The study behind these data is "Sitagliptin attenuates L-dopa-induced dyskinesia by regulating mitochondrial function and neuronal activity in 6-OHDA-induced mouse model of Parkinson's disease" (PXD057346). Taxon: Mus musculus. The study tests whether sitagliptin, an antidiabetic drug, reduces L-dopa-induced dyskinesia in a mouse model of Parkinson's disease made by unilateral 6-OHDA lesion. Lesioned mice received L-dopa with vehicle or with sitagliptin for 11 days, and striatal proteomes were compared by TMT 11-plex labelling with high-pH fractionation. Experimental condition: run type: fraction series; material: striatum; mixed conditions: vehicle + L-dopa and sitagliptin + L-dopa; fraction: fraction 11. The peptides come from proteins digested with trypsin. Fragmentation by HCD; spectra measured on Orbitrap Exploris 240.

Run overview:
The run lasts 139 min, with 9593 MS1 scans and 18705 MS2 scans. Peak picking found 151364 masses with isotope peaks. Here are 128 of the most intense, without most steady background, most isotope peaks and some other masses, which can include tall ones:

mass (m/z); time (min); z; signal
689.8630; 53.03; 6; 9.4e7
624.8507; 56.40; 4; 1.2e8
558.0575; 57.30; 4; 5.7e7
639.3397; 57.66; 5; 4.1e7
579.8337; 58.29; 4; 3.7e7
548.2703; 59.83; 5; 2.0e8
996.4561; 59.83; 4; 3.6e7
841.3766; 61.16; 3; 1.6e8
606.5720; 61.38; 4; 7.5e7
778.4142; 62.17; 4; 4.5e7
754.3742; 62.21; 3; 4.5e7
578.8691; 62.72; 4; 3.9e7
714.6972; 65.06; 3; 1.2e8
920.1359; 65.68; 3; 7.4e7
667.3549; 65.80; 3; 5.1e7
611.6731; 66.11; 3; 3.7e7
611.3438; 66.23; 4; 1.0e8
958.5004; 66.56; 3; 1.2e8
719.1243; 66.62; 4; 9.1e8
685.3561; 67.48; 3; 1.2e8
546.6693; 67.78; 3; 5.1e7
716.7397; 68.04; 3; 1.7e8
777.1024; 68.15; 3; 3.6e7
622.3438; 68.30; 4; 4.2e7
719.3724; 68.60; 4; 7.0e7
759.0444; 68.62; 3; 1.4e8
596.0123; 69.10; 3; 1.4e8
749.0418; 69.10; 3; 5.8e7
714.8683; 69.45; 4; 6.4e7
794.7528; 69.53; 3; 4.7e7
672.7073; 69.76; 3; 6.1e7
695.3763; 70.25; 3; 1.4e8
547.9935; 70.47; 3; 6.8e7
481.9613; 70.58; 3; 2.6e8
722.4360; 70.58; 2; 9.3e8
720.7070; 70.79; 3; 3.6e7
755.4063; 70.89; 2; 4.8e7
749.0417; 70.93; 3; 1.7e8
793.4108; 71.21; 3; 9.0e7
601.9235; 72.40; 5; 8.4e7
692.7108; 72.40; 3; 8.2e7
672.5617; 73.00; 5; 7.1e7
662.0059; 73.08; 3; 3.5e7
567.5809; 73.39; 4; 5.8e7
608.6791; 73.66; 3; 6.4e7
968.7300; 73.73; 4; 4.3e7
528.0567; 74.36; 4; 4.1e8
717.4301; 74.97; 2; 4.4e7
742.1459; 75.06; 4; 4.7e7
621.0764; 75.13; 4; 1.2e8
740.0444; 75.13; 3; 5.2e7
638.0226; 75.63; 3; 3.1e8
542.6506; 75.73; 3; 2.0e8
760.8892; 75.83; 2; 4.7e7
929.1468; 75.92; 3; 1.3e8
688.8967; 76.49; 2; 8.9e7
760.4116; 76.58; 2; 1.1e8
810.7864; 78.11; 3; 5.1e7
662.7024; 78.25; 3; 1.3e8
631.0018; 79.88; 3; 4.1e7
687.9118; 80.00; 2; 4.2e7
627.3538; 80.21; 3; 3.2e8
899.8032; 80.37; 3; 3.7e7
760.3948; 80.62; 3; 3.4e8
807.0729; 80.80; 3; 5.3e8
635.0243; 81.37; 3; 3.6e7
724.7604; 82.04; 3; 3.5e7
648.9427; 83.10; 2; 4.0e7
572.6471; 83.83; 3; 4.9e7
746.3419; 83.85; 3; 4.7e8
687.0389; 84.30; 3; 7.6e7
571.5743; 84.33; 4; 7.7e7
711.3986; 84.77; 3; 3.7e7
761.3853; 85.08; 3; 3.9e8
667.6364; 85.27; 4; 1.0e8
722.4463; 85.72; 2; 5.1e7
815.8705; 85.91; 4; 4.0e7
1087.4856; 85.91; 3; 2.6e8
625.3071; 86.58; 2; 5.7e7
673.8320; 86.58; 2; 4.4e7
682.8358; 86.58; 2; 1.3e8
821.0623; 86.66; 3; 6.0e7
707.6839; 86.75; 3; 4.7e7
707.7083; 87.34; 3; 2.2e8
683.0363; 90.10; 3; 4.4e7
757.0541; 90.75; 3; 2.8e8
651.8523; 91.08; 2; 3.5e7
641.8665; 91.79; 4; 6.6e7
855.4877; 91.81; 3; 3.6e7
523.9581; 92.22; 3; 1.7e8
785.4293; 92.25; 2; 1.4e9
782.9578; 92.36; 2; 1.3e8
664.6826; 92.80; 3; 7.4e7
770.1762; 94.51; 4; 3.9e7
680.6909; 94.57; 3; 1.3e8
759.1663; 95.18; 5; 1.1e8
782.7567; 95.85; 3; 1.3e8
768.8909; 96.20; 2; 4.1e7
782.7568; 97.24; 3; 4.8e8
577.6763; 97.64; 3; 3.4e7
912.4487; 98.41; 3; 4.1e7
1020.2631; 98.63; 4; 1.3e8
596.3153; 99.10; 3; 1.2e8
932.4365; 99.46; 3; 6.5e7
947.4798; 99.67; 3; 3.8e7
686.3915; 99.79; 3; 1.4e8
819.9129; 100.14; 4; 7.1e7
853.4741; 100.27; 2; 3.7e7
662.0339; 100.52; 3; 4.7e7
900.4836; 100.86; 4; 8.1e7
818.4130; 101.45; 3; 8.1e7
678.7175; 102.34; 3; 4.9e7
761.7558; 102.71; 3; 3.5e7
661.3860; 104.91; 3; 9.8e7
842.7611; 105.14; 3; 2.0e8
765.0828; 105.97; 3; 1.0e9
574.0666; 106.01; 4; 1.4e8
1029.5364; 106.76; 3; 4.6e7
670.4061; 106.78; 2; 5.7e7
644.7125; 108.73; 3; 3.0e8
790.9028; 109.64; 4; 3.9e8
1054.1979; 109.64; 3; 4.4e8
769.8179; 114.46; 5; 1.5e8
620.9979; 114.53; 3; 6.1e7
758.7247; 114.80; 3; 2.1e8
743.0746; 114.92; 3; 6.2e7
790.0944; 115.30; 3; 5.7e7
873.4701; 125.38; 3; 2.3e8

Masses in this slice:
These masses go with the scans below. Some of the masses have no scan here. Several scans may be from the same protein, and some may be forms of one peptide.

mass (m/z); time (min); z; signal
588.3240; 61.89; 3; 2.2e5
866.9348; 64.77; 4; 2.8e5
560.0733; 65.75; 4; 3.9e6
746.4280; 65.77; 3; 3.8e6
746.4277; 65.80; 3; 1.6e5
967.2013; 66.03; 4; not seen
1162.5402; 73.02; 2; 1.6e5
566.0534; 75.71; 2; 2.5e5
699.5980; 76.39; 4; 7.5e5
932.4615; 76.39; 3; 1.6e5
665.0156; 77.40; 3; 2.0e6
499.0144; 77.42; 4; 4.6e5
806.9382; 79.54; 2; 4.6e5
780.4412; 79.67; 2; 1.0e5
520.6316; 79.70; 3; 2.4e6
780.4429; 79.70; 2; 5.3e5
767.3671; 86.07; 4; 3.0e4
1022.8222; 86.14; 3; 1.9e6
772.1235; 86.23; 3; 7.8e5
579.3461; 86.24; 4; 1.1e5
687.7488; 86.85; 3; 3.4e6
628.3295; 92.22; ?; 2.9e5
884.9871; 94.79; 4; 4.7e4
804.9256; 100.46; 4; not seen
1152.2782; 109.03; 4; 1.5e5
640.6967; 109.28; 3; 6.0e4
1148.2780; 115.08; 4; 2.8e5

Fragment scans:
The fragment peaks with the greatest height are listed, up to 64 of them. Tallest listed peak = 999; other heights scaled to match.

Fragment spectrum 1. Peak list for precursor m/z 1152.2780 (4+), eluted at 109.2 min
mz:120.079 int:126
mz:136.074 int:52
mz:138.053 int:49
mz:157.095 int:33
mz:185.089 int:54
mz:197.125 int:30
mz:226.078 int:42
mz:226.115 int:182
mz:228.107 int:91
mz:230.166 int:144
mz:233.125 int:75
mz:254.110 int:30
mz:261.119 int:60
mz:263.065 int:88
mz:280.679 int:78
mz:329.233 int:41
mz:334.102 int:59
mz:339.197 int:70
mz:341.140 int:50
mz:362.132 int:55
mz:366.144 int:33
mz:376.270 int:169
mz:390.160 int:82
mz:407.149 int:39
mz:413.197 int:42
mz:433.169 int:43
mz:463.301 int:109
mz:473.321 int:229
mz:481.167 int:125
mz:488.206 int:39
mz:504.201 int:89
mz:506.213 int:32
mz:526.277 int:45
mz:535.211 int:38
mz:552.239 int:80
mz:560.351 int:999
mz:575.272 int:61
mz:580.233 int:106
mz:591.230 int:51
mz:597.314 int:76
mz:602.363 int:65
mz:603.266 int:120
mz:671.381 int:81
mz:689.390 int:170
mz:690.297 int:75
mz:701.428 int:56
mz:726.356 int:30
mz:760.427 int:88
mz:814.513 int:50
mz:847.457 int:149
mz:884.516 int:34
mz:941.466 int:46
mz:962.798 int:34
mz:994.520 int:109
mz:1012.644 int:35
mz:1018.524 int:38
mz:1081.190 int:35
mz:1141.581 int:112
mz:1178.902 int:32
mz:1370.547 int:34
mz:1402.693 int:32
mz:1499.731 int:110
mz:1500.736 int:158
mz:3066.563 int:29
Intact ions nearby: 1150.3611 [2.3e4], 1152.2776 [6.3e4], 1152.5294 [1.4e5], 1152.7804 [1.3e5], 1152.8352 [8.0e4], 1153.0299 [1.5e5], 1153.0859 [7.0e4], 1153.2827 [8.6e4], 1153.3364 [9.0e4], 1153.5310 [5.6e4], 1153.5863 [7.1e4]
Peaks accounted for: {"560.351": "y3", "226.115": "int. PQ", "689.390": "y4", "376.270": "y1", "1500.736": "y12 isotope", "847.457": "y6", "230.166": "intact tag", "120.079": "imm(F)", "481.167": "b4", "603.266": "int. PYENV", "1141.581": "y8", "1499.731": "y12", "463.301": "y2", "994.520": "y7", "580.233": "b5", "504.201": "int. PYEN", "263.065": "int. M[+15.9949]D", "760.427": "y5", "390.160": "int. PYE", "671.381": "y4-18", "552.239": "a5", "280.679": "y3^2", "597.314": "int. PVSELA", "233.125": "int. PY-28", "339.197": "int. PQI", "261.119": "int. PY", "334.102": "int. AM[+15.9949]D", "362.132": "int. M[+15.9949]DV", "185.089": "int. SP", "136.074": "imm(Y)", "341.140": "int. DPQ", "526.277": "int. PVSEL", "433.169": "int. AM[+15.9949]DV", "413.197": "int. PVSE", "407.149": "int. YEN", "366.144": "b3", "157.095": "int. SP-28", "506.213": "int. YENV", "1402.693": "y11", "197.125": "int. VP"}
Ranked matches:
1) FAM[+15.9949]DVPVSELAETDENSDPQIISPYENVPSSSFFSAEPSK[+229.1629] (0.90)

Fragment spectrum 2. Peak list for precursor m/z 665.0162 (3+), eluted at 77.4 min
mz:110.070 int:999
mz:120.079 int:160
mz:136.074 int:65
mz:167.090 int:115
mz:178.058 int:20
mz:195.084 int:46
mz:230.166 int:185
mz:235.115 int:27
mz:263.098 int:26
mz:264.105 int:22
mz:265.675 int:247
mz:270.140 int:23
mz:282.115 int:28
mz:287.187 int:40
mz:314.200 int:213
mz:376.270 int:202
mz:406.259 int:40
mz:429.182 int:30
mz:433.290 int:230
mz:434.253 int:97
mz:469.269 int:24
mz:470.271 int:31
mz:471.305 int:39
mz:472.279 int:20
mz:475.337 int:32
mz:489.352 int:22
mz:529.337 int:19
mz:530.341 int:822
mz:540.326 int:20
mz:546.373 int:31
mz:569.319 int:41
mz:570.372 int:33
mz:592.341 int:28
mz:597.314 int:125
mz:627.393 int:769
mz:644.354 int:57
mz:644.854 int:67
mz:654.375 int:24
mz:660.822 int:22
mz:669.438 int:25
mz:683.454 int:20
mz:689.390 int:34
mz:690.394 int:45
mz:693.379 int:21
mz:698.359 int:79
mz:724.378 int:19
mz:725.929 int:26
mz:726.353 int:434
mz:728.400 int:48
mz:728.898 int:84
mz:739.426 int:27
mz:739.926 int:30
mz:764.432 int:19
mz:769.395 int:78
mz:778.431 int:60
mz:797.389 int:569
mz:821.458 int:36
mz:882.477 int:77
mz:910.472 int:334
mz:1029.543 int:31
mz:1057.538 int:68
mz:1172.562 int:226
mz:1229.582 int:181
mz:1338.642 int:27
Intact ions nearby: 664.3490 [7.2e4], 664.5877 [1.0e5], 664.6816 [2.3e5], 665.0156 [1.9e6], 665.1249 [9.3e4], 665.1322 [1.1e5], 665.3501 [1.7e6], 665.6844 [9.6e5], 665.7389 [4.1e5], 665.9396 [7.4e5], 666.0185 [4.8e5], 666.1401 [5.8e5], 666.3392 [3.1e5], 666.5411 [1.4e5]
Peaks accounted for: {"110.070": "imm(H)", "530.341": "y3", "627.393": "y4", "797.389": "b5", "726.353": "b4", "910.472": "b6", "265.675": "y3^2", "433.290": "y2", "1172.562": "b8", "314.200": "y4^2", "376.270": "y1", "230.166": "intact tag", "1229.582": "b9", "120.079": "imm(F)", "597.314": "b3", "167.090": "int. GH-28", "434.253": "b2", "698.359": "a4", "769.395": "a5", "882.477": "a6", "1057.538": "b7", "136.074": "imm(Y)", "195.084": "int. GH", "569.319": "a3", "287.187": "b1", "406.259": "a2", "1029.543": "a7", "235.115": "int. HP", "263.098": "int. FD"}
Ranked matches:
1) [+229.1629]-GFYEALFDGHPPGK[+229.1629] (0.99)

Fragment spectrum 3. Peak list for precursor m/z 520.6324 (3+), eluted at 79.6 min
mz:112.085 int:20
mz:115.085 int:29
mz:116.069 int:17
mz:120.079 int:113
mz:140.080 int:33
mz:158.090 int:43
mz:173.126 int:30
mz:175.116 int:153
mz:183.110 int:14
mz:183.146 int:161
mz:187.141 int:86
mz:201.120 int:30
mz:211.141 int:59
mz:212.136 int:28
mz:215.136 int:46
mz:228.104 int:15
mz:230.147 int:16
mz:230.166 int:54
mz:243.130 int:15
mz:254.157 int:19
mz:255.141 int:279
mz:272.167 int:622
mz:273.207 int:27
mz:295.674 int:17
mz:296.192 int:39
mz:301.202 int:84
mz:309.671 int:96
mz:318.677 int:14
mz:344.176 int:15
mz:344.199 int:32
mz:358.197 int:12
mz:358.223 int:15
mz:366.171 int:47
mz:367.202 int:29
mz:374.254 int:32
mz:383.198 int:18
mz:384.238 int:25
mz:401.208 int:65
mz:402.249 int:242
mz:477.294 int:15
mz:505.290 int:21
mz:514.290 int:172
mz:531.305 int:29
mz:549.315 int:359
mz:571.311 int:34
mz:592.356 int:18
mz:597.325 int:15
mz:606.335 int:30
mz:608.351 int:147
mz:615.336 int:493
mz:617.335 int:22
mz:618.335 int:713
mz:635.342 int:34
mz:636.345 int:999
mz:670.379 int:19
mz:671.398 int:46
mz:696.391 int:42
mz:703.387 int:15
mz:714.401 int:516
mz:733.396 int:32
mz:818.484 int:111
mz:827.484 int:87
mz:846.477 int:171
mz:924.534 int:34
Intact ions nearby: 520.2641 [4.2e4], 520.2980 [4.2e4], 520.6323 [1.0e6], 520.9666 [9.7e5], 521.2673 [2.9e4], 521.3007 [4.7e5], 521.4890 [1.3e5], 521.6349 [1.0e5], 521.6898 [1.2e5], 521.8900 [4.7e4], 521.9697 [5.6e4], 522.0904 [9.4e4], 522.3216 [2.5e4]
Peaks accounted for: {"636.345": "b4", "618.335": "b4-18", "272.167": "y2", "714.401": "y6", "615.336": "y5", "549.315": "b3", "255.141": "y2-17", "402.249": "b2", "514.290": "y4", "846.477": "b6", "183.146": "int. PI-28", "175.116": "y1", "608.351": "a4", "120.079": "imm(F)", "818.484": "a6", "827.484": "y7", "187.141": "int. TL-28", "301.202": "b1", "401.208": "y3", "211.141": "int. PI", "230.166": "intact tag", "215.136": "int. TL", "158.090": "y1-17", "696.391": "y6-18", "924.534": "y8", "571.311": "y10-17^2", "733.396": "b5", "374.254": "a2", "173.126": "int. VT-28", "201.120": "int. VT", "531.305": "b3-18", "273.207": "a1", "384.238": "b2-18", "112.085": "imm(R-17)", "254.157": "y2-18", "383.198": "y3-18", "243.130": "int. LE", "344.176": "int. TLE", "597.325": "y5-18", "183.110": "int. VT-18"}
Ranked matches:
1) [+229.1629]-ATFSPIVTLEPR (0.99)

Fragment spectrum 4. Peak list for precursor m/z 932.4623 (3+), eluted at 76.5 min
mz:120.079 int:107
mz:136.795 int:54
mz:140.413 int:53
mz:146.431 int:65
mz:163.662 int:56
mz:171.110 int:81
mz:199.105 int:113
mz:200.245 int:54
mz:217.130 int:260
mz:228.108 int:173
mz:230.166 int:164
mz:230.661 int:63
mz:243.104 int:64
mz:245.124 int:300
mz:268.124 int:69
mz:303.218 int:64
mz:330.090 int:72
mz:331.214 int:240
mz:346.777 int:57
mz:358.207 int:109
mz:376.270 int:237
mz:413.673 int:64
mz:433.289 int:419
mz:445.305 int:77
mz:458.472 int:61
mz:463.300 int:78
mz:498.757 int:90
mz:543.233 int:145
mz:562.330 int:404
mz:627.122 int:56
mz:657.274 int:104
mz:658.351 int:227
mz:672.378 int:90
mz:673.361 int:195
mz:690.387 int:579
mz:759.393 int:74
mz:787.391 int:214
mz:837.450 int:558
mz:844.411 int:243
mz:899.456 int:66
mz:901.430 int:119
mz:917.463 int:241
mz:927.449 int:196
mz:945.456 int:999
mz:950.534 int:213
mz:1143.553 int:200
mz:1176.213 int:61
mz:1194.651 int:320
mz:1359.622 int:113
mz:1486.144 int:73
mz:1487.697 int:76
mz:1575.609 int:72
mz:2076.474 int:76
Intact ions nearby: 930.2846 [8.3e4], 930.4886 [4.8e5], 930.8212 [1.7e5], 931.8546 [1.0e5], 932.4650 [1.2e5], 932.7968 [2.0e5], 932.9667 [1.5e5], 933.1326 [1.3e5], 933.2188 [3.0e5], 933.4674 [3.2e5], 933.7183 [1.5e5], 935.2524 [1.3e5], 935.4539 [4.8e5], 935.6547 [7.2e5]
Peaks accounted for: {"945.456": "b7", "690.387": "y4", "837.450": "y5", "433.289": "y2", "562.330": "y3", "1194.651": "y8", "245.124": "int. PF", "217.130": "int. PF-28", "844.411": "b6", "917.463": "a7", "331.214": "b1", "376.270": "y1", "658.351": "b4", "787.391": "b5", "950.534": "y6", "1143.553": "b9", "927.449": "b7-18", "673.361": "y4-17", "230.166": "intact tag", "543.233": "int. PTSEQ", "199.105": "int. PT", "1359.622": "b11", "358.207": "int. PFL", "120.079": "imm(F)", "657.274": "int. PTSEQN", "672.378": "y4-18", "171.110": "int. PT-28", "759.393": "a5", "303.218": "a1", "243.104": "int. QN"}
Ranked matches:
1) [+229.1629]-TPTEEGTPTSEQNPFLFQEGK[+229.1629] (0.99)

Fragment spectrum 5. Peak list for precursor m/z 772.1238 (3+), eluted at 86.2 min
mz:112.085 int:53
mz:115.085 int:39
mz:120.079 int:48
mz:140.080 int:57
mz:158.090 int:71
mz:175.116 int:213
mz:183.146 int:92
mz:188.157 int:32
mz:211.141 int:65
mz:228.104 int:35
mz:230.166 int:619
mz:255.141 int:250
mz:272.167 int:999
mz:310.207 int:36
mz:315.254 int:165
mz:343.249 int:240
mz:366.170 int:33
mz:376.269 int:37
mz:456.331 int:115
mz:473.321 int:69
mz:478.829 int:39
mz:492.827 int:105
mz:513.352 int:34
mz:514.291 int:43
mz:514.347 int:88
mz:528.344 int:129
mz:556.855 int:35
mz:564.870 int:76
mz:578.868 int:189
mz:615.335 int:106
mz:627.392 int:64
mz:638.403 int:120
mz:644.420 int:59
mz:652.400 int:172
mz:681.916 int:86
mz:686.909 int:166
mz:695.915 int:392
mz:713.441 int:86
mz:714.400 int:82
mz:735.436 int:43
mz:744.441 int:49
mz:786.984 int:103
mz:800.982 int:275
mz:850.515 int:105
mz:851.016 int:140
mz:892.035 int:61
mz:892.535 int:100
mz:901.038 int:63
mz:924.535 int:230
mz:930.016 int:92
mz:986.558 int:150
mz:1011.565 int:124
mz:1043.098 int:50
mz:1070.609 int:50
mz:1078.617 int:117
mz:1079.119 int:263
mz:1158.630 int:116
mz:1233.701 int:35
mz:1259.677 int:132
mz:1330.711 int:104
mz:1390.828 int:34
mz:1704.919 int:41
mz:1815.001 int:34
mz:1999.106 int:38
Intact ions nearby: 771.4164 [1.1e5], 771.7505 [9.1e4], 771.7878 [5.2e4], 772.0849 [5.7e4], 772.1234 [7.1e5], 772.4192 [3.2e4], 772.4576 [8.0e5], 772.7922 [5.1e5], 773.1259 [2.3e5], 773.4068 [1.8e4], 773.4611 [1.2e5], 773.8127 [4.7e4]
Compared with scan 3, the neutral mass is about 754.47 Da heavier. Recurring here: that scan's y1, y2, y4, y5, y6 and y8. Shifted by that mass: that scan's b4 to 1390.828 (b9 here).
Peaks accounted for: {"272.167": "y2", "230.166": "intact tag", "695.915": "b9^2", "800.982": "b11^2", "255.141": "y2-17", "343.249": "b1", "924.535": "y8", "175.116": "y1", "578.868": "b7^2", "652.400": "b8^2", "686.909": "b9-18^2", "315.254": "a1", "986.558": "y16^2", "851.016": "b12^2 isotope", "1259.677": "y11", "528.344": "b6^2", "1011.565": "y9", "1158.630": "y10", "456.331": "b2", "615.335": "y5", "492.827": "b5^2", "850.515": "b12^2", "1330.711": "y12", "892.535": "b13-18^2 isotope", "183.146": "int. PI-28", "930.016": "y15^2", "714.400": "y6", "158.090": "y1-17", "211.141": "int. PI", "627.392": "b4", "901.038": "b13^2", "892.035": "b13-18^2", "112.085": "imm(R-17)", "744.441": "b10^2", "120.079": "imm(F)", "735.436": "b10-18^2", "514.291": "y4", "310.207": "int. PIV", "513.352": "b3", "1390.828": "b9"}
Ranked matches:
1) [+229.1629]-ILGNK[+229.1629]ATFSPIVTLEPR (0.99)

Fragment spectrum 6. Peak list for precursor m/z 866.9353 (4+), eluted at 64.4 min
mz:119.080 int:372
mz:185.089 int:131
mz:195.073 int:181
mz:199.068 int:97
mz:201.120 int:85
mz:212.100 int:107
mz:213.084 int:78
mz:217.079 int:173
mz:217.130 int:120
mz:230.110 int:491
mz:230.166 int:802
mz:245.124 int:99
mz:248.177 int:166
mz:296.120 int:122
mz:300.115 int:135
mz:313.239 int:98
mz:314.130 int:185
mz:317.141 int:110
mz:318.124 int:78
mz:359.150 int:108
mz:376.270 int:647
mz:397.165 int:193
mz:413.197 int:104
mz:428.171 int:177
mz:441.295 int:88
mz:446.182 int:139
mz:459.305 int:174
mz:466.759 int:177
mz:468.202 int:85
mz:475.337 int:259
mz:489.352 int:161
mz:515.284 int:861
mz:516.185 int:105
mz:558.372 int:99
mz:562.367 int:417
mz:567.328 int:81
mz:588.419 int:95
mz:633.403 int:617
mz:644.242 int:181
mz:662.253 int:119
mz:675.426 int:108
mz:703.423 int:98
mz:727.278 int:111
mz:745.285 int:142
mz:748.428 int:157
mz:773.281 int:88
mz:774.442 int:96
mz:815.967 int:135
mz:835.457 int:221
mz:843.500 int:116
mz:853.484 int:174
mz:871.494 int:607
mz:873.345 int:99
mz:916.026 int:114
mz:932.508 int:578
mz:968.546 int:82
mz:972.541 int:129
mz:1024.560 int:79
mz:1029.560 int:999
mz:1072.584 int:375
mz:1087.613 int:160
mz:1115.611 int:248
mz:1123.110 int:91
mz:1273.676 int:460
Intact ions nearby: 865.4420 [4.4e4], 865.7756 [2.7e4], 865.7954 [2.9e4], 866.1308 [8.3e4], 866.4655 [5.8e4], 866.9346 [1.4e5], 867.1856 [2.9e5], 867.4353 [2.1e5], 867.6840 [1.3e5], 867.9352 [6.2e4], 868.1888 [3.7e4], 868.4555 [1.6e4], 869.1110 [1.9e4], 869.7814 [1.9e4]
Peaks accounted for: {"1029.560": "y8", "515.284": "y8^2", "230.166": "intact tag", "376.270": "y1", "633.403": "y4", "871.494": "int. PSEVTK[+229.1629]", "932.508": "y7", "230.110": "b2", "1273.676": "y10", "562.367": "y3", "1072.584": "y16^2", "475.337": "y2", "835.457": "y6", "397.165": "int. PPSD", "314.130": "int. PSE", "644.242": "b6-18", "428.171": "b4-18", "466.759": "y7^2", "459.305": "int. TK[+229.1629]", "217.079": "int. SE", "748.428": "y5", "745.285": "b7-18", "446.182": "b4", "300.115": "b3-17", "815.967": "y11^2", "185.089": "int. PS", "296.120": "int. PSE-18", "217.130": "int. PF-28", "662.253": "b6", "916.026": "y13^2", "317.141": "b3", "359.150": "int. ETQ", "212.100": "b2-18", "516.185": "b5-17", "413.197": "int. PSEV", "873.345": "b8-18", "558.372": "int. VTK[+229.1629]", "245.124": "int. PF", "703.423": "int. TK[+229.1629]PF", "199.068": "int. SE-18", "1123.110": "y17^2", "441.295": "int. TK[+229.1629]-18", "201.120": "int. SL", "468.202": "int. PPSDA", "213.084": "b2-17", "318.124": "int. SET"}
Ranked matches:
1) TQSESETQESLTPSEVTK[+229.1629]PFPPSDASVK[+229.1629] (0.99)

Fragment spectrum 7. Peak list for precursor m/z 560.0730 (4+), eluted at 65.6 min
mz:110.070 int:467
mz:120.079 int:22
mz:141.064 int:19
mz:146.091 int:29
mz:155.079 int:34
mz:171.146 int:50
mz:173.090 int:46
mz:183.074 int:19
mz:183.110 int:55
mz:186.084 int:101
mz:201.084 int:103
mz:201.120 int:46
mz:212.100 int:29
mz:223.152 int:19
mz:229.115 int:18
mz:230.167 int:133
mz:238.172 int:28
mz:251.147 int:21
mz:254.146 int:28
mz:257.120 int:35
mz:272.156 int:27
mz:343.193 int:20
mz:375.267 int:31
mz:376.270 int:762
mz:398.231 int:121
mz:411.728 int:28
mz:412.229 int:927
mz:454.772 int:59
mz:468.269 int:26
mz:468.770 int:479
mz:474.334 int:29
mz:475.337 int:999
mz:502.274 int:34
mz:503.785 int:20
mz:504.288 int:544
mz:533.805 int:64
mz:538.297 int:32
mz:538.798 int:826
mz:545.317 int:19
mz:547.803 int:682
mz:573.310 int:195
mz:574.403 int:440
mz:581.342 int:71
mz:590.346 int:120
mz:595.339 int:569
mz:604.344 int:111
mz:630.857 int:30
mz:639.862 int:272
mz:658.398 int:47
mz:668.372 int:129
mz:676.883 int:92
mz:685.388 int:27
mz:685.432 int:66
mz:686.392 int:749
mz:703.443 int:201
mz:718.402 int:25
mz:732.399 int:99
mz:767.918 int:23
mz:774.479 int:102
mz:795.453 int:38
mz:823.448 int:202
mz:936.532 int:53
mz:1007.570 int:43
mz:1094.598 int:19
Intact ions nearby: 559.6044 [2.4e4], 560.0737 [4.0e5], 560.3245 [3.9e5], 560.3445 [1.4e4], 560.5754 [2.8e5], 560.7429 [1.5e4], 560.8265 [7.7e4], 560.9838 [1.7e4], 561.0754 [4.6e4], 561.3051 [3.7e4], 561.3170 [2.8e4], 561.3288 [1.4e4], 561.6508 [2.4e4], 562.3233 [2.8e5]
Peaks accounted for: {"475.337": "y2", "412.229": "b6^2", "538.798": "b9-18^2", "376.270": "y1", "686.392": "b5", "547.803": "b9^2", "595.339": "b10-18^2", "504.288": "b8^2", "468.770": "b7^2", "110.070": "imm(H)", "574.403": "y3", "639.862": "b11^2", "823.448": "b6", "703.443": "y4", "573.310": "b4", "230.167": "intact tag", "668.372": "b12^2", "604.344": "b10^2", "201.084": "int. AE", "774.479": "y5", "186.084": "int. GQ", "732.399": "b13^2", "685.432": "y4-18", "183.110": "int. SL-18", "936.532": "b7", "658.398": "a5", "201.120": "int. SL", "173.090": "int. TA", "1007.570": "b8", "795.453": "a6", "257.120": "int. AGQ", "502.274": "b3", "155.079": "int. TA-18", "630.857": "b11-18^2", "254.146": "int. IAS-18", "238.172": "y2^2", "272.156": "int. IAS", "767.918": "b14^2", "251.147": "int. LH", "343.193": "int. ASLA", "1094.598": "b9", "223.152": "int. LH-28", "183.074": "int. AE-18", "545.317": "a4", "229.115": "int. EV"}
Ranked matches:
1) [+229.1629]-GNTALHIASLAGQAEVVK[+229.1629] (0.99)

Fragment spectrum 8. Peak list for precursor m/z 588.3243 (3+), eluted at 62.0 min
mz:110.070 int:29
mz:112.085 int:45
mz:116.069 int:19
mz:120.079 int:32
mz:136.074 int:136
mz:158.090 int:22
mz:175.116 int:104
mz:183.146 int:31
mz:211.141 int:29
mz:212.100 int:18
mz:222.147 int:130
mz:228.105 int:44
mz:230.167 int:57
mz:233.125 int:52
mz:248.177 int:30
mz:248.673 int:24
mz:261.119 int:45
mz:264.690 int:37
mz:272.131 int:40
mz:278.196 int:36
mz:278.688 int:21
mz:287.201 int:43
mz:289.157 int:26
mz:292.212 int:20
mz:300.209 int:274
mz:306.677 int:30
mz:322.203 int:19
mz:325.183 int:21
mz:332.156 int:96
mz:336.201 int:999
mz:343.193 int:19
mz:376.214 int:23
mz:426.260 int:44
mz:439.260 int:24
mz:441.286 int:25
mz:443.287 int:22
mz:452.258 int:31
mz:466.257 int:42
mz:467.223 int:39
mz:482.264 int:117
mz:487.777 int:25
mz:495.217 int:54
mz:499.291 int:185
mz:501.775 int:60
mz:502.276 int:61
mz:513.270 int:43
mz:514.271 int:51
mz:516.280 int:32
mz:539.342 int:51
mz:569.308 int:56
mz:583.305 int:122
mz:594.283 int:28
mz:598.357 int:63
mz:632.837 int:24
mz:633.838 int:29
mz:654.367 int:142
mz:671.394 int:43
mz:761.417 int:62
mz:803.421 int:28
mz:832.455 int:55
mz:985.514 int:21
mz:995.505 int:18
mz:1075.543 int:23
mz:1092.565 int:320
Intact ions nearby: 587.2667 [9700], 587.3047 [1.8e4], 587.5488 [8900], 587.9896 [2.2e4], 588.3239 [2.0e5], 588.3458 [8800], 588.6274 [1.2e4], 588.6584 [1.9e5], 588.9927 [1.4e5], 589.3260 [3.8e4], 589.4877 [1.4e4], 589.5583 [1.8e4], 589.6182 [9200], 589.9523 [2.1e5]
Peaks accounted for: {"336.201": "b4^2", "1092.565": "y9", "499.291": "y4", "654.367": "b4-17", "136.074": "imm(Y)", "222.147": "b2^2", "583.305": "b8^2", "482.264": "y4-17", "175.116": "y1", "332.156": "int. PYA", "598.357": "y5", "761.417": "y6", "502.276": "b7^2 isotope", "501.775": "b7^2", "230.167": "intact tag", "832.455": "y7", "495.217": "int. PYAY", "233.125": "int. PY-28", "539.342": "b3-17", "261.119": "int. PY", "112.085": "imm(R-17)", "426.260": "b2-17", "671.394": "b4", "466.257": "b6^2", "272.131": "y2-17", "183.146": "int. PL-28", "211.141": "int. PL", "594.283": "int. PYAYV", "289.157": "y2", "632.837": "b9^2", "376.214": "b5-17^2", "1075.543": "y9-17", "443.287": "b2", "158.090": "y1-17", "325.183": "int. PLN", "278.688": "b3^2", "985.514": "b7-17"}
Ranked matches:
1) [+229.1629]-GRLDPYAYVPLNR (0.99)

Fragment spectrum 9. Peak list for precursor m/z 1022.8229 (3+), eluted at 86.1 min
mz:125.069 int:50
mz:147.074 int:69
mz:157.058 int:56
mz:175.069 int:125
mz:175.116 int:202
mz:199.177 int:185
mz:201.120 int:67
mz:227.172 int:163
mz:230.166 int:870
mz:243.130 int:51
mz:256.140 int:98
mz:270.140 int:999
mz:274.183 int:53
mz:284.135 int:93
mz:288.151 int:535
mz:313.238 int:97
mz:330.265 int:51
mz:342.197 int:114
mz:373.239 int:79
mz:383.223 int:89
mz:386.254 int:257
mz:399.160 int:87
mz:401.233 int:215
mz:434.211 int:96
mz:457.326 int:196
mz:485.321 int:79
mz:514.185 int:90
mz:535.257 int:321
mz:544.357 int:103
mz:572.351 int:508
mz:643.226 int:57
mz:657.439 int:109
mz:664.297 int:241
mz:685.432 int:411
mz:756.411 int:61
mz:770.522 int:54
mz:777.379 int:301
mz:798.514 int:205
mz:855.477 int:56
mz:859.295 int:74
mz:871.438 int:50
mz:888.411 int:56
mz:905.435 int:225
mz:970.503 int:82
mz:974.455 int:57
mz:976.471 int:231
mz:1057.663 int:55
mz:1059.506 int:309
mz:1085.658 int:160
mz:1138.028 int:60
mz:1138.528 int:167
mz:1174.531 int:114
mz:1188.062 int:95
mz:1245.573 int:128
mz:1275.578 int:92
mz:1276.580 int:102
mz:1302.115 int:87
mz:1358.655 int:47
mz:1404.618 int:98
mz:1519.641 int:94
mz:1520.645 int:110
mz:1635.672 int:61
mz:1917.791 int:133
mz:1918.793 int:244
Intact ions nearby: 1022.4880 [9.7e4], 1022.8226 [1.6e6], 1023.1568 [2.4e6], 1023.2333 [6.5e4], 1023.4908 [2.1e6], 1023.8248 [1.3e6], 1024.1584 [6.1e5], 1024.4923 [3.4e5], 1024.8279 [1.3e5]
Peaks accounted for: {"270.140": "b3-18", "230.166": "intact tag", "288.151": "b3", "572.351": "int. DVK[+229.1629]", "685.432": "int. LDVK[+229.1629]", "535.257": "y4", "1059.506": "y9-64", "777.379": "y6", "1918.793": "y16-64 isotope", "664.297": "y5", "976.471": "y8", "905.435": "y7", "401.233": "b4", "175.116": "y1", "1085.658": "b8", "1917.791": "y16-64", "175.069": "b2", "342.197": "int. LLD", "1174.531": "y10-64", "1520.645": "y13-64 isotope", "1276.580": "y11-64 isotope", "1404.618": "y12-64", "434.211": "y3", "1519.641": "y13-64", "1275.578": "y11-64", "514.185": "int. PWDD", "383.223": "b4-18", "399.160": "int. PWD", "373.239": "a4", "147.074": "a2", "756.411": "int. K[+229.1629]PWD", "643.226": "int. PWDDE", "888.411": "y7-17", "157.058": "b2-18", "1057.663": "a8", "274.183": "y2"}
Ranked matches:
1) SSILLDVK[+229.1629]PWDDETDM[+15.9949]AQLETC[+57.0215]VR (0.95)

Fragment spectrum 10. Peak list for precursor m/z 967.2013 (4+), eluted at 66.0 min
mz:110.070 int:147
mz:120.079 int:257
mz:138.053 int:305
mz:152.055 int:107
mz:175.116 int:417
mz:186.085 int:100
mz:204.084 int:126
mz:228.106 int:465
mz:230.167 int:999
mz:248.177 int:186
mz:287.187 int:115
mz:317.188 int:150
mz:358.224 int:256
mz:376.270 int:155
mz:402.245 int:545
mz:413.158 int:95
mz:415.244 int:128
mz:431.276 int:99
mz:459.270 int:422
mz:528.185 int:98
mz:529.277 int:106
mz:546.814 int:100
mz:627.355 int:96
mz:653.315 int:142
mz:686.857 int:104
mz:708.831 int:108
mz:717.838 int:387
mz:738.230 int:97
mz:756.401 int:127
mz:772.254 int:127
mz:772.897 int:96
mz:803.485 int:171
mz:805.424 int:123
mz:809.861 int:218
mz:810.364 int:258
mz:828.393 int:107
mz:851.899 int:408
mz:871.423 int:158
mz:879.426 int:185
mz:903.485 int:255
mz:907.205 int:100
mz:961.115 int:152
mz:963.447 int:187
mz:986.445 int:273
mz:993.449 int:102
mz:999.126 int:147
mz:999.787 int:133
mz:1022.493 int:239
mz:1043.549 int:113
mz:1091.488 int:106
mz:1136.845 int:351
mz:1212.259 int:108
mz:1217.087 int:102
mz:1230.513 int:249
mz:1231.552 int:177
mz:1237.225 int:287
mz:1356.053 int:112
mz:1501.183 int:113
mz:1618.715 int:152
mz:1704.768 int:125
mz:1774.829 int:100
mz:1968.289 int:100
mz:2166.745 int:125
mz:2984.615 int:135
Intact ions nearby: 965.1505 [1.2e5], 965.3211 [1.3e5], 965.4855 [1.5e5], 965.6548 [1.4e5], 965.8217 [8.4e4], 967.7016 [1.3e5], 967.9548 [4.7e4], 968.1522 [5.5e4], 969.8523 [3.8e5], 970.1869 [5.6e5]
Peaks accounted for: {"230.167": "intact tag", "402.245": "y5^2", "459.270": "b3", "175.116": "y1", "851.899": "b12^2", "717.838": "y10^2", "986.445": "b8", "810.364": "y12^2 isotope", "120.079": "imm(F)", "358.224": "b2", "1230.513": "b10", "1022.493": "b15^2", "809.861": "y12^2", "879.426": "y19^3", "803.485": "y5", "871.423": "b7", "1618.715": "y12", "317.188": "y3", "999.126": "y22^3", "653.315": "y9^2", "756.401": "b6", "287.187": "b1", "708.831": "y10-18^2", "431.276": "a3", "528.185": "int. PAEDD", "627.355": "b5", "413.158": "int. PAED"}
Ranked matches:
1) [+229.1629]-GATPAEDDEDK[+229.1629]DIDLFGS[-18.0106]DEEEEDK[+229.1629]EAAR (0.45)
2) [+229.1629]-GATPAEDDEDK[+229.1629]DIDLFGSD[-18.0106]EEEEDK[+229.1629]EAAR (0.25)
3) [+229.1629]-GATPAEDDEDK[+229.1629]DIDLFGSDE[-18.0106]EEEDK[+229.1629]EAAR (0.10)
4) something else (0.20)

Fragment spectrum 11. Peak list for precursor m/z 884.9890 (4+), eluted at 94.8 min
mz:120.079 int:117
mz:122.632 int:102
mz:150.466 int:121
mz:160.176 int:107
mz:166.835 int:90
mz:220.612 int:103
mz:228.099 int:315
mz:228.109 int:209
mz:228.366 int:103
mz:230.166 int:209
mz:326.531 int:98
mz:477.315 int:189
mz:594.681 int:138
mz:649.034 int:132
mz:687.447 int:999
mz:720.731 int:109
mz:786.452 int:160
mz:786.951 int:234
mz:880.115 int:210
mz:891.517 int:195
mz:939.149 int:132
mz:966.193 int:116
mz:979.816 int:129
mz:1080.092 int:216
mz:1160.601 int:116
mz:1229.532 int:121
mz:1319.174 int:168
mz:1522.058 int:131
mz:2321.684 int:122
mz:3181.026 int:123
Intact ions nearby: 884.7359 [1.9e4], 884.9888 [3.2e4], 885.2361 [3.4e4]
Peaks accounted for: {"687.447": "y4", "786.951": "b10^2 isotope", "1080.092": "b15^2", "230.166": "intact tag", "891.517": "b12^2", "477.315": "y2", "1319.174": "b19^2", "786.452": "b10^2", "594.681": "b12^3", "649.034": "b13^3", "120.079": "imm(F)"}
Ranked matches:
1) [+229.1629]-SRDVEVLEGK[+229.1629]PIYVDC[+57.0215]FGNLVPLTK[+229.1629] via the M+1 peak (0.90)

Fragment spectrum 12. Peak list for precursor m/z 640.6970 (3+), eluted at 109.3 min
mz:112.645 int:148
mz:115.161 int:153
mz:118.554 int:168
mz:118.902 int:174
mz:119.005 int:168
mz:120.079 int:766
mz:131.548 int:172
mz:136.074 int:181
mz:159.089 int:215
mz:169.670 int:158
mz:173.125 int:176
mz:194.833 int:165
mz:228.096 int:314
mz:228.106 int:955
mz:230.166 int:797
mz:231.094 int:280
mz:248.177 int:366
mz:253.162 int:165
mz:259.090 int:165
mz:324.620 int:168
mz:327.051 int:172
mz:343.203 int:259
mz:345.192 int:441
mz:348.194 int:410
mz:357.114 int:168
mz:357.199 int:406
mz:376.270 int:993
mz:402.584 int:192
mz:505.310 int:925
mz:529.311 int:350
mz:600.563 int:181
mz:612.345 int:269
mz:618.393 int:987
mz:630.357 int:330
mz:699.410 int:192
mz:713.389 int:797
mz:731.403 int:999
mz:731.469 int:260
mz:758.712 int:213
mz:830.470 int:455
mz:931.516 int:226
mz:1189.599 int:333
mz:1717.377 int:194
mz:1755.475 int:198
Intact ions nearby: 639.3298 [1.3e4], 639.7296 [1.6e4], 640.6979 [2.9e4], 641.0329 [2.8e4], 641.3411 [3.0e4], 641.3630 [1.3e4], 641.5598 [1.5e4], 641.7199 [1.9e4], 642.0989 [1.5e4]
Peaks accounted for: {"731.403": "b5", "376.270": "y1", "618.393": "y3", "505.310": "y2", "230.166": "intact tag", "713.389": "b5-18", "830.470": "b6", "345.192": "b1", "529.311": "b3", "1189.599": "b9", "630.357": "b4", "231.094": "int. TE", "612.345": "b4-18", "731.469": "y4", "931.516": "b7", "259.090": "int. EE", "253.162": "y2^2"}
Ranked matches:
1) [+229.1629]-N[+0.9840]LATTVTEEILEK[+229.1629] (0.99)

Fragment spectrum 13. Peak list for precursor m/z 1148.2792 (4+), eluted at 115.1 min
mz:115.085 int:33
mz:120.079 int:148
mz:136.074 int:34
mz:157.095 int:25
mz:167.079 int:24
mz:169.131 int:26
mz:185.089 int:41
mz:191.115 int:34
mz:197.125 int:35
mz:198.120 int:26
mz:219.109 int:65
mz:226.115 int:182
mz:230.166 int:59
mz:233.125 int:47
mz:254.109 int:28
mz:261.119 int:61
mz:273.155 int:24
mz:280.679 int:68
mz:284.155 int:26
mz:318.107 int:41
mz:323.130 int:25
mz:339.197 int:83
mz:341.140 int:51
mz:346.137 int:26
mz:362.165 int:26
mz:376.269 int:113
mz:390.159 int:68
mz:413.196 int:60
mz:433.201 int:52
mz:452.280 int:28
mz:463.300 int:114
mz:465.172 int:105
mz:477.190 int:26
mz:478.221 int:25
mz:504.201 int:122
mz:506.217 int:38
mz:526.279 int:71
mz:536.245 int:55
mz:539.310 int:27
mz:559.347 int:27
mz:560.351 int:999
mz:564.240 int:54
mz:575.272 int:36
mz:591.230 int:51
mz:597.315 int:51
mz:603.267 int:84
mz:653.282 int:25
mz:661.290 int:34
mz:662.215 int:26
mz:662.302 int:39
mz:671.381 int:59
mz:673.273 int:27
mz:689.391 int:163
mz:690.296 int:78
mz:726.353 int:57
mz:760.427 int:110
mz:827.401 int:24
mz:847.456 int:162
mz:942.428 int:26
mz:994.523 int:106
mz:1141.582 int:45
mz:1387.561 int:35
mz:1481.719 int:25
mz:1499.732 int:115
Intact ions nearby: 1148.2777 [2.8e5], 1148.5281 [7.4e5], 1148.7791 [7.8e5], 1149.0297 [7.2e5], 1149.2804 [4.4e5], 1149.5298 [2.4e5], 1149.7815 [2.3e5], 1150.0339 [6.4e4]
Compared with scan 1, the neutral mass is about 16.00 Da lighter. Recurring here: that scan's y3, y3^2, y4, y5, y6, y7, y8 and y12. Shifted by that mass: that scan's b4 to 465.172, b5 to 564.240.
Peaks accounted for: {"560.351": "y3", "226.115": "int. PQ", "689.391": "y4", "847.456": "y6", "120.079": "imm(F)", "504.201": "int. PYEN", "1499.732": "y12", "463.300": "y2", "376.269": "y1", "760.427": "y5", "994.523": "y7", "465.172": "b4", "603.267": "int. PYENV", "339.197": "int. PQI", "526.279": "int. PVSEL", "280.679": "y3^2", "390.159": "int. PYE", "219.109": "b2", "261.119": "int. PY", "413.196": "int. PVSE", "671.381": "y4-18", "230.166": "intact tag", "536.245": "a5", "564.240": "b5", "341.140": "int. DPQ", "597.315": "int. PVSELA", "233.125": "int. PY-28", "1141.582": "y8", "185.089": "int. SP", "318.107": "int. AMD", "506.217": "int. YENV", "197.125": "int. VP", "191.115": "a2", "661.290": "b6", "136.074": "imm(Y)", "452.280": "int. PQII", "539.310": "int. PQIIS", "198.120": "int. PQ-28", "477.190": "int. SPYE", "169.131": "int. VP-28", "284.155": "int. PVS", "346.137": "int. MDV", "653.282": "int. PSSSFF", "157.095": "int. SP-28", "1481.719": "y12-18", "167.079": "int. SP-18"}
Ranked matches:
1) FAMDVPVSELAETDENSDPQIISPYENVPSSSFFSAEPSK[+229.1629] (0.90)

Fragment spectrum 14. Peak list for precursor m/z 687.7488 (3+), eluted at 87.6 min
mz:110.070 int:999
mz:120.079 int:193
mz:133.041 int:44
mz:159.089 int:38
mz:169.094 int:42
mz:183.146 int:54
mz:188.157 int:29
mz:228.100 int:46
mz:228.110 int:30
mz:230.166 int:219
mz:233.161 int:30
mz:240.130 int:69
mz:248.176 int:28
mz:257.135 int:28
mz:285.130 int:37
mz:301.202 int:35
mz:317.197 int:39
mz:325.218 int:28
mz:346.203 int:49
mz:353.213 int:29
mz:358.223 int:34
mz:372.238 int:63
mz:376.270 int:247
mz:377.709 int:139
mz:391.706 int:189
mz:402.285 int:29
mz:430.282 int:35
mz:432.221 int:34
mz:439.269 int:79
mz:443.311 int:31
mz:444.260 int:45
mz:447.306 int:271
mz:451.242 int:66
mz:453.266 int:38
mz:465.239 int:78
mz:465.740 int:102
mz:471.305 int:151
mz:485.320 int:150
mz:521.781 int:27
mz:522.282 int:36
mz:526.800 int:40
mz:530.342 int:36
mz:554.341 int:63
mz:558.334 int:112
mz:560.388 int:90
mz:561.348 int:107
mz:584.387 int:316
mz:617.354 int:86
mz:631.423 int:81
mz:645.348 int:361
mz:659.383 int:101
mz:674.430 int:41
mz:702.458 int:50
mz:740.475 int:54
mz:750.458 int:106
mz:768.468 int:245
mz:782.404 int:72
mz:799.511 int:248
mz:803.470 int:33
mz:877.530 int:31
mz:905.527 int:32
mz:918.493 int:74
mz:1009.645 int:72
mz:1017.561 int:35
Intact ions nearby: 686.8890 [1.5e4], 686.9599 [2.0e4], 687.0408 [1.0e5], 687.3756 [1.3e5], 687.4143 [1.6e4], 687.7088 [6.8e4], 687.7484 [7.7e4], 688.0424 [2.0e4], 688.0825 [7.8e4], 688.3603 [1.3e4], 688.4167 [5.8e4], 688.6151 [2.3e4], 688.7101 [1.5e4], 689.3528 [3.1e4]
Peaks accounted for: {"110.070": "imm(H)", "584.387": "b4", "447.306": "y2", "799.511": "y6", "376.270": "y1", "768.468": "b6", "230.166": "intact tag", "120.079": "imm(F)", "471.305": "b3", "750.458": "b6-18", "560.388": "y3", "631.423": "y4", "1009.645": "y8", "240.130": "int. PAA", "740.475": "a6", "702.458": "y5", "444.260": "b7-18^2", "169.094": "int. PA", "526.800": "b8^2", "453.266": "b7^2", "285.130": "int. HF", "430.282": "y2-17", "301.202": "b1", "358.223": "b2", "905.527": "b7", "443.311": "a3", "877.530": "a7", "353.213": "int. LPAA", "257.135": "int. HF-28"}
Ranked matches:
1) [+229.1629]-AGILPSHFPLPAAIAK[+229.1629] (0.99)
Probably co-isolated: [+229.1629]-AALC[+57.0215]HFIVDELNAK[+229.1629], 3+, precursor 687.04. Ions: b2 372.238, b3 485.320, y3 561.348, b4 645.348, y4 674.430, b5 782.404, y5 803.470, y6 918.493, y7 1017.561

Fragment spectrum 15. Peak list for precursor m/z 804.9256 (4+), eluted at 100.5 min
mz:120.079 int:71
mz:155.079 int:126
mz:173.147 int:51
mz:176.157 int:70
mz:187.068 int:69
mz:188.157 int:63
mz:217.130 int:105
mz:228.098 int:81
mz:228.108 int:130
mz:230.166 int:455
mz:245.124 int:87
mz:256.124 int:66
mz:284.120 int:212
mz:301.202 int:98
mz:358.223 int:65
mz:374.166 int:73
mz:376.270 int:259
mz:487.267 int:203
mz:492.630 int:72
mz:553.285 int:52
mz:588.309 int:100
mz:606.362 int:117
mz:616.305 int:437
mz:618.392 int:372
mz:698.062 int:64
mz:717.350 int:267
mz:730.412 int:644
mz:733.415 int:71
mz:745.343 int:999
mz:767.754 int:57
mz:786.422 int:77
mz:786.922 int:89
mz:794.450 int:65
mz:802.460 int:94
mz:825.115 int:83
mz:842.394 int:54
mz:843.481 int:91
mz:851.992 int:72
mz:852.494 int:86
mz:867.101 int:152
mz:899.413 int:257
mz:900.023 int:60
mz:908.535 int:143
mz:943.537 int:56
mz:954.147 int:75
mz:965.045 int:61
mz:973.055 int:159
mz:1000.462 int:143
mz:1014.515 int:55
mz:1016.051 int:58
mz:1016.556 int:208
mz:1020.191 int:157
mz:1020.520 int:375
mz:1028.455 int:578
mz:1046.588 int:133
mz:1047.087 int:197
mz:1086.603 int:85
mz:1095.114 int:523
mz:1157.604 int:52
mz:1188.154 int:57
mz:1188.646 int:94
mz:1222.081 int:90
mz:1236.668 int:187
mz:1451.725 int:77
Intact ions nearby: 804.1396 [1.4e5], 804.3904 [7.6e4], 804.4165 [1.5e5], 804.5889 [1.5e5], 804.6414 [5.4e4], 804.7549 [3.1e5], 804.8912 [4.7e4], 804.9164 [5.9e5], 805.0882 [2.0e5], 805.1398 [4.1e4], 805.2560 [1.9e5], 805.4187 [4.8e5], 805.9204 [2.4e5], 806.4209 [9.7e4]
Peaks accounted for: {"745.343": "b5", "730.412": "y14^3", "1028.455": "b8", "1095.114": "y14^2", "230.166": "intact tag", "616.305": "b4", "618.392": "y3", "717.350": "a5", "376.270": "y1", "899.413": "b7", "284.120": "int. EPG", "487.267": "b3", "1047.087": "y13^2 isotope", "1236.668": "y17^2", "973.055": "y12^2", "867.101": "b19^3", "1000.462": "a8", "908.535": "y11^2", "1046.588": "y13^2", "155.079": "int. PG", "217.130": "int. PF-28", "588.309": "a4", "301.202": "b1", "1188.646": "y16^2 isotope", "802.460": "y9^2", "843.481": "y10-17^2", "245.124": "int. PF", "852.494": "y10^2 isotope", "1086.603": "y14-17^2", "374.166": "int. EPF", "851.992": "y10^2", "120.079": "imm(F)", "733.415": "y4", "187.068": "int. GE", "358.223": "b2", "698.062": "y13^3", "900.023": "y11-17^2", "1188.154": "y16^2", "842.394": "b6"}
Ranked matches:
1) [+229.1629]-AGEEEPGEPFEIVERVK[+229.1629]EDLEK[+229.1629] (0.99)

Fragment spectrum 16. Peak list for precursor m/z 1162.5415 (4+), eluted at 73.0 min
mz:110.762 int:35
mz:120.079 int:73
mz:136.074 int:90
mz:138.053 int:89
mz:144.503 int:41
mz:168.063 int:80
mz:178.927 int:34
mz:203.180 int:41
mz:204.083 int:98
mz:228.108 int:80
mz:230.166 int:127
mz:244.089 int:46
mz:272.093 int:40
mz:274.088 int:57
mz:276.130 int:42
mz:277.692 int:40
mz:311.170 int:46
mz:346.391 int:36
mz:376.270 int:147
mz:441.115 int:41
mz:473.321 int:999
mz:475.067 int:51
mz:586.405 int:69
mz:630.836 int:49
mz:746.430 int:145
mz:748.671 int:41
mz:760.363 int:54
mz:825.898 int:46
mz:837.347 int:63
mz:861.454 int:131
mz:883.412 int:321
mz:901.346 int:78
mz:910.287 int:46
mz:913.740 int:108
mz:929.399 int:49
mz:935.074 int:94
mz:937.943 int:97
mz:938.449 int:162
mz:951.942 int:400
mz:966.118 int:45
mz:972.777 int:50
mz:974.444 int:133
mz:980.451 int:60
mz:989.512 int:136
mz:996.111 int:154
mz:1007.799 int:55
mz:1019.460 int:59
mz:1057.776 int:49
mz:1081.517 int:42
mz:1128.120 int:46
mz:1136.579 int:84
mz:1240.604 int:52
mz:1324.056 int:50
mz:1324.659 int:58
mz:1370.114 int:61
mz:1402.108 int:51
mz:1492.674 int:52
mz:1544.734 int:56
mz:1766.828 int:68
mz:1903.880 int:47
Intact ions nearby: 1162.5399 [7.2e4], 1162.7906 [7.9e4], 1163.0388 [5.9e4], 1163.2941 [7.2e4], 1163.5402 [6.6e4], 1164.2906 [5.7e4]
Peaks accounted for: {"473.321": "y2", "951.942": "b13^2", "883.412": "b12^2", "376.270": "y1", "746.430": "y4", "989.512": "y6", "861.454": "y5", "230.166": "intact tag", "935.074": "b21^3", "136.074": "imm(Y)", "1136.579": "y7", "120.079": "imm(F)", "586.405": "y3", "1324.659": "y9", "1544.734": "y11", "1402.108": "b21^2", "972.777": "b22^3", "630.836": "b7^2", "244.089": "int. QD", "825.898": "b11^2", "276.130": "int. FQ", "748.671": "b16^3"}
Ranked matches:
1) [+229.1629]-EQEASK[+229.1629]ESESSDHPPM[+15.9949]VSEEDISVGYSTFQDC[+57.0215]LPK[+229.1629] via the M+1 peak (0.90)

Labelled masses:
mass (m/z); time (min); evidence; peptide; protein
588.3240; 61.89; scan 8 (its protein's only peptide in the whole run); [+229.1629]-GRLDPYAYVPLNR; Rrp12 (rests on one peptide)
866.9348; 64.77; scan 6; TQSESETQESLTPSEVTK[+229.1629]PFPPSDASVK[+229.1629]; Ank2
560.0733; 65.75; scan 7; [+229.1629]-GNTALHIASLAGQAEVVK[+229.1629]; Ank2 (or a close relative)
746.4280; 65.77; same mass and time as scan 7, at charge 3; [+229.1629]-GNTALHIASLAGQAEVVK[+229.1629]; Ank2 (or a close relative)
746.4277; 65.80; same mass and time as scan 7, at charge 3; [+229.1629]-GNTALHIASLAGQAEVVK[+229.1629]; Ank2 (or a close relative)
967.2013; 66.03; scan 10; [+229.1629]-GATPAEDDEDK[+229.1629]DIDLFGS[-18.0106]DEEEEDK[+229.1629]EAAR (only a guess); Eef1d (or a close relative), if the peptide is right
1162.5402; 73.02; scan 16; [+229.1629]-EQEASK[+229.1629]ESESSDHPPM[+15.9949]VSEEDISVGYSTFQDC[+57.0215]LPK[+229.1629] via the M+1 peak; Ank2
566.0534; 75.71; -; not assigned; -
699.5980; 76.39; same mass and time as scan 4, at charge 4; [+229.1629]-TPTEEGTPTSEQNPFLFQEGK[+229.1629]; Ank2
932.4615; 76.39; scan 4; [+229.1629]-TPTEEGTPTSEQNPFLFQEGK[+229.1629]; Ank2
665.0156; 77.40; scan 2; [+229.1629]-GFYEALFDGHPPGK[+229.1629]; Eef1d (or a close relative)
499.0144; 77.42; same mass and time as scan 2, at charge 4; [+229.1629]-GFYEALFDGHPPGK[+229.1629]; Eef1d (or a close relative)
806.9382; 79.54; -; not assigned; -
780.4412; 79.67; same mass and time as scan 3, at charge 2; [+229.1629]-ATFSPIVTLEPR; Ank2
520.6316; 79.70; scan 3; [+229.1629]-ATFSPIVTLEPR; Ank2
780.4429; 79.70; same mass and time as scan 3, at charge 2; [+229.1629]-ATFSPIVTLEPR; Ank2
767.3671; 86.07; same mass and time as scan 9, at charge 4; SSILLDVK[+229.1629]PWDDETDM[+15.9949]AQLETC[+57.0215]VR; Eef1d (or a close relative)
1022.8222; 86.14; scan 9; SSILLDVK[+229.1629]PWDDETDM[+15.9949]AQLETC[+57.0215]VR; Eef1d (or a close relative)
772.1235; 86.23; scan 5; [+229.1629]-ILGNK[+229.1629]ATFSPIVTLEPR; Ank2
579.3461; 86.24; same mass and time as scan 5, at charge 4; [+229.1629]-ILGNK[+229.1629]ATFSPIVTLEPR; Ank2
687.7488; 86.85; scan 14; [+229.1629]-AGILPSHFPLPAAIAK[+229.1629]; Ank2
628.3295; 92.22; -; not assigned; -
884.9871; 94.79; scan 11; [+229.1629]-SRDVEVLEGK[+229.1629]PIYVDC[+57.0215]FGNLVPLTK[+229.1629] via the M+1 peak; Ank2
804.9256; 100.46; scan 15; [+229.1629]-AGEEEPGEPFEIVERVK[+229.1629]EDLEK[+229.1629]; Ank2
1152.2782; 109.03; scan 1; FAM[+15.9949]DVPVSELAETDENSDPQIISPYENVPSSSFFSAEPSK[+229.1629]; Ank2
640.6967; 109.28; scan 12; [+229.1629]-N[+0.9840]LATTVTEEILEK[+229.1629]; Hnrnpr
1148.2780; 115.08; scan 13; FAMDVPVSELAETDENSDPQIISPYENVPSSSFFSAEPSK[+229.1629]; Ank2

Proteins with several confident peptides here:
- Scans 1, 3, 4, 5, 6, 7, 11, 13, 14, 15 and 16: 10 peptides of Ankyrin-2 (Ank2, Q8C8R3). These scans cover residues 97-114, 1176-1192, 1337-1361, 1507-1528, 2322-2349, 2439-2454, 2861-2900, 3044-3064 and 3647-3681 of its 3898 residues. 1 of the peptides could also come from a close relative.
- Scans 2 and 9: 2 peptides of Isoform 3 of Elongation factor 1-delta (Eef1d, P57776-3). These scans cover residues 258-271 and 575-598 of its 660 residues. Each could also come from a close relative. Scan 10 may belong here too.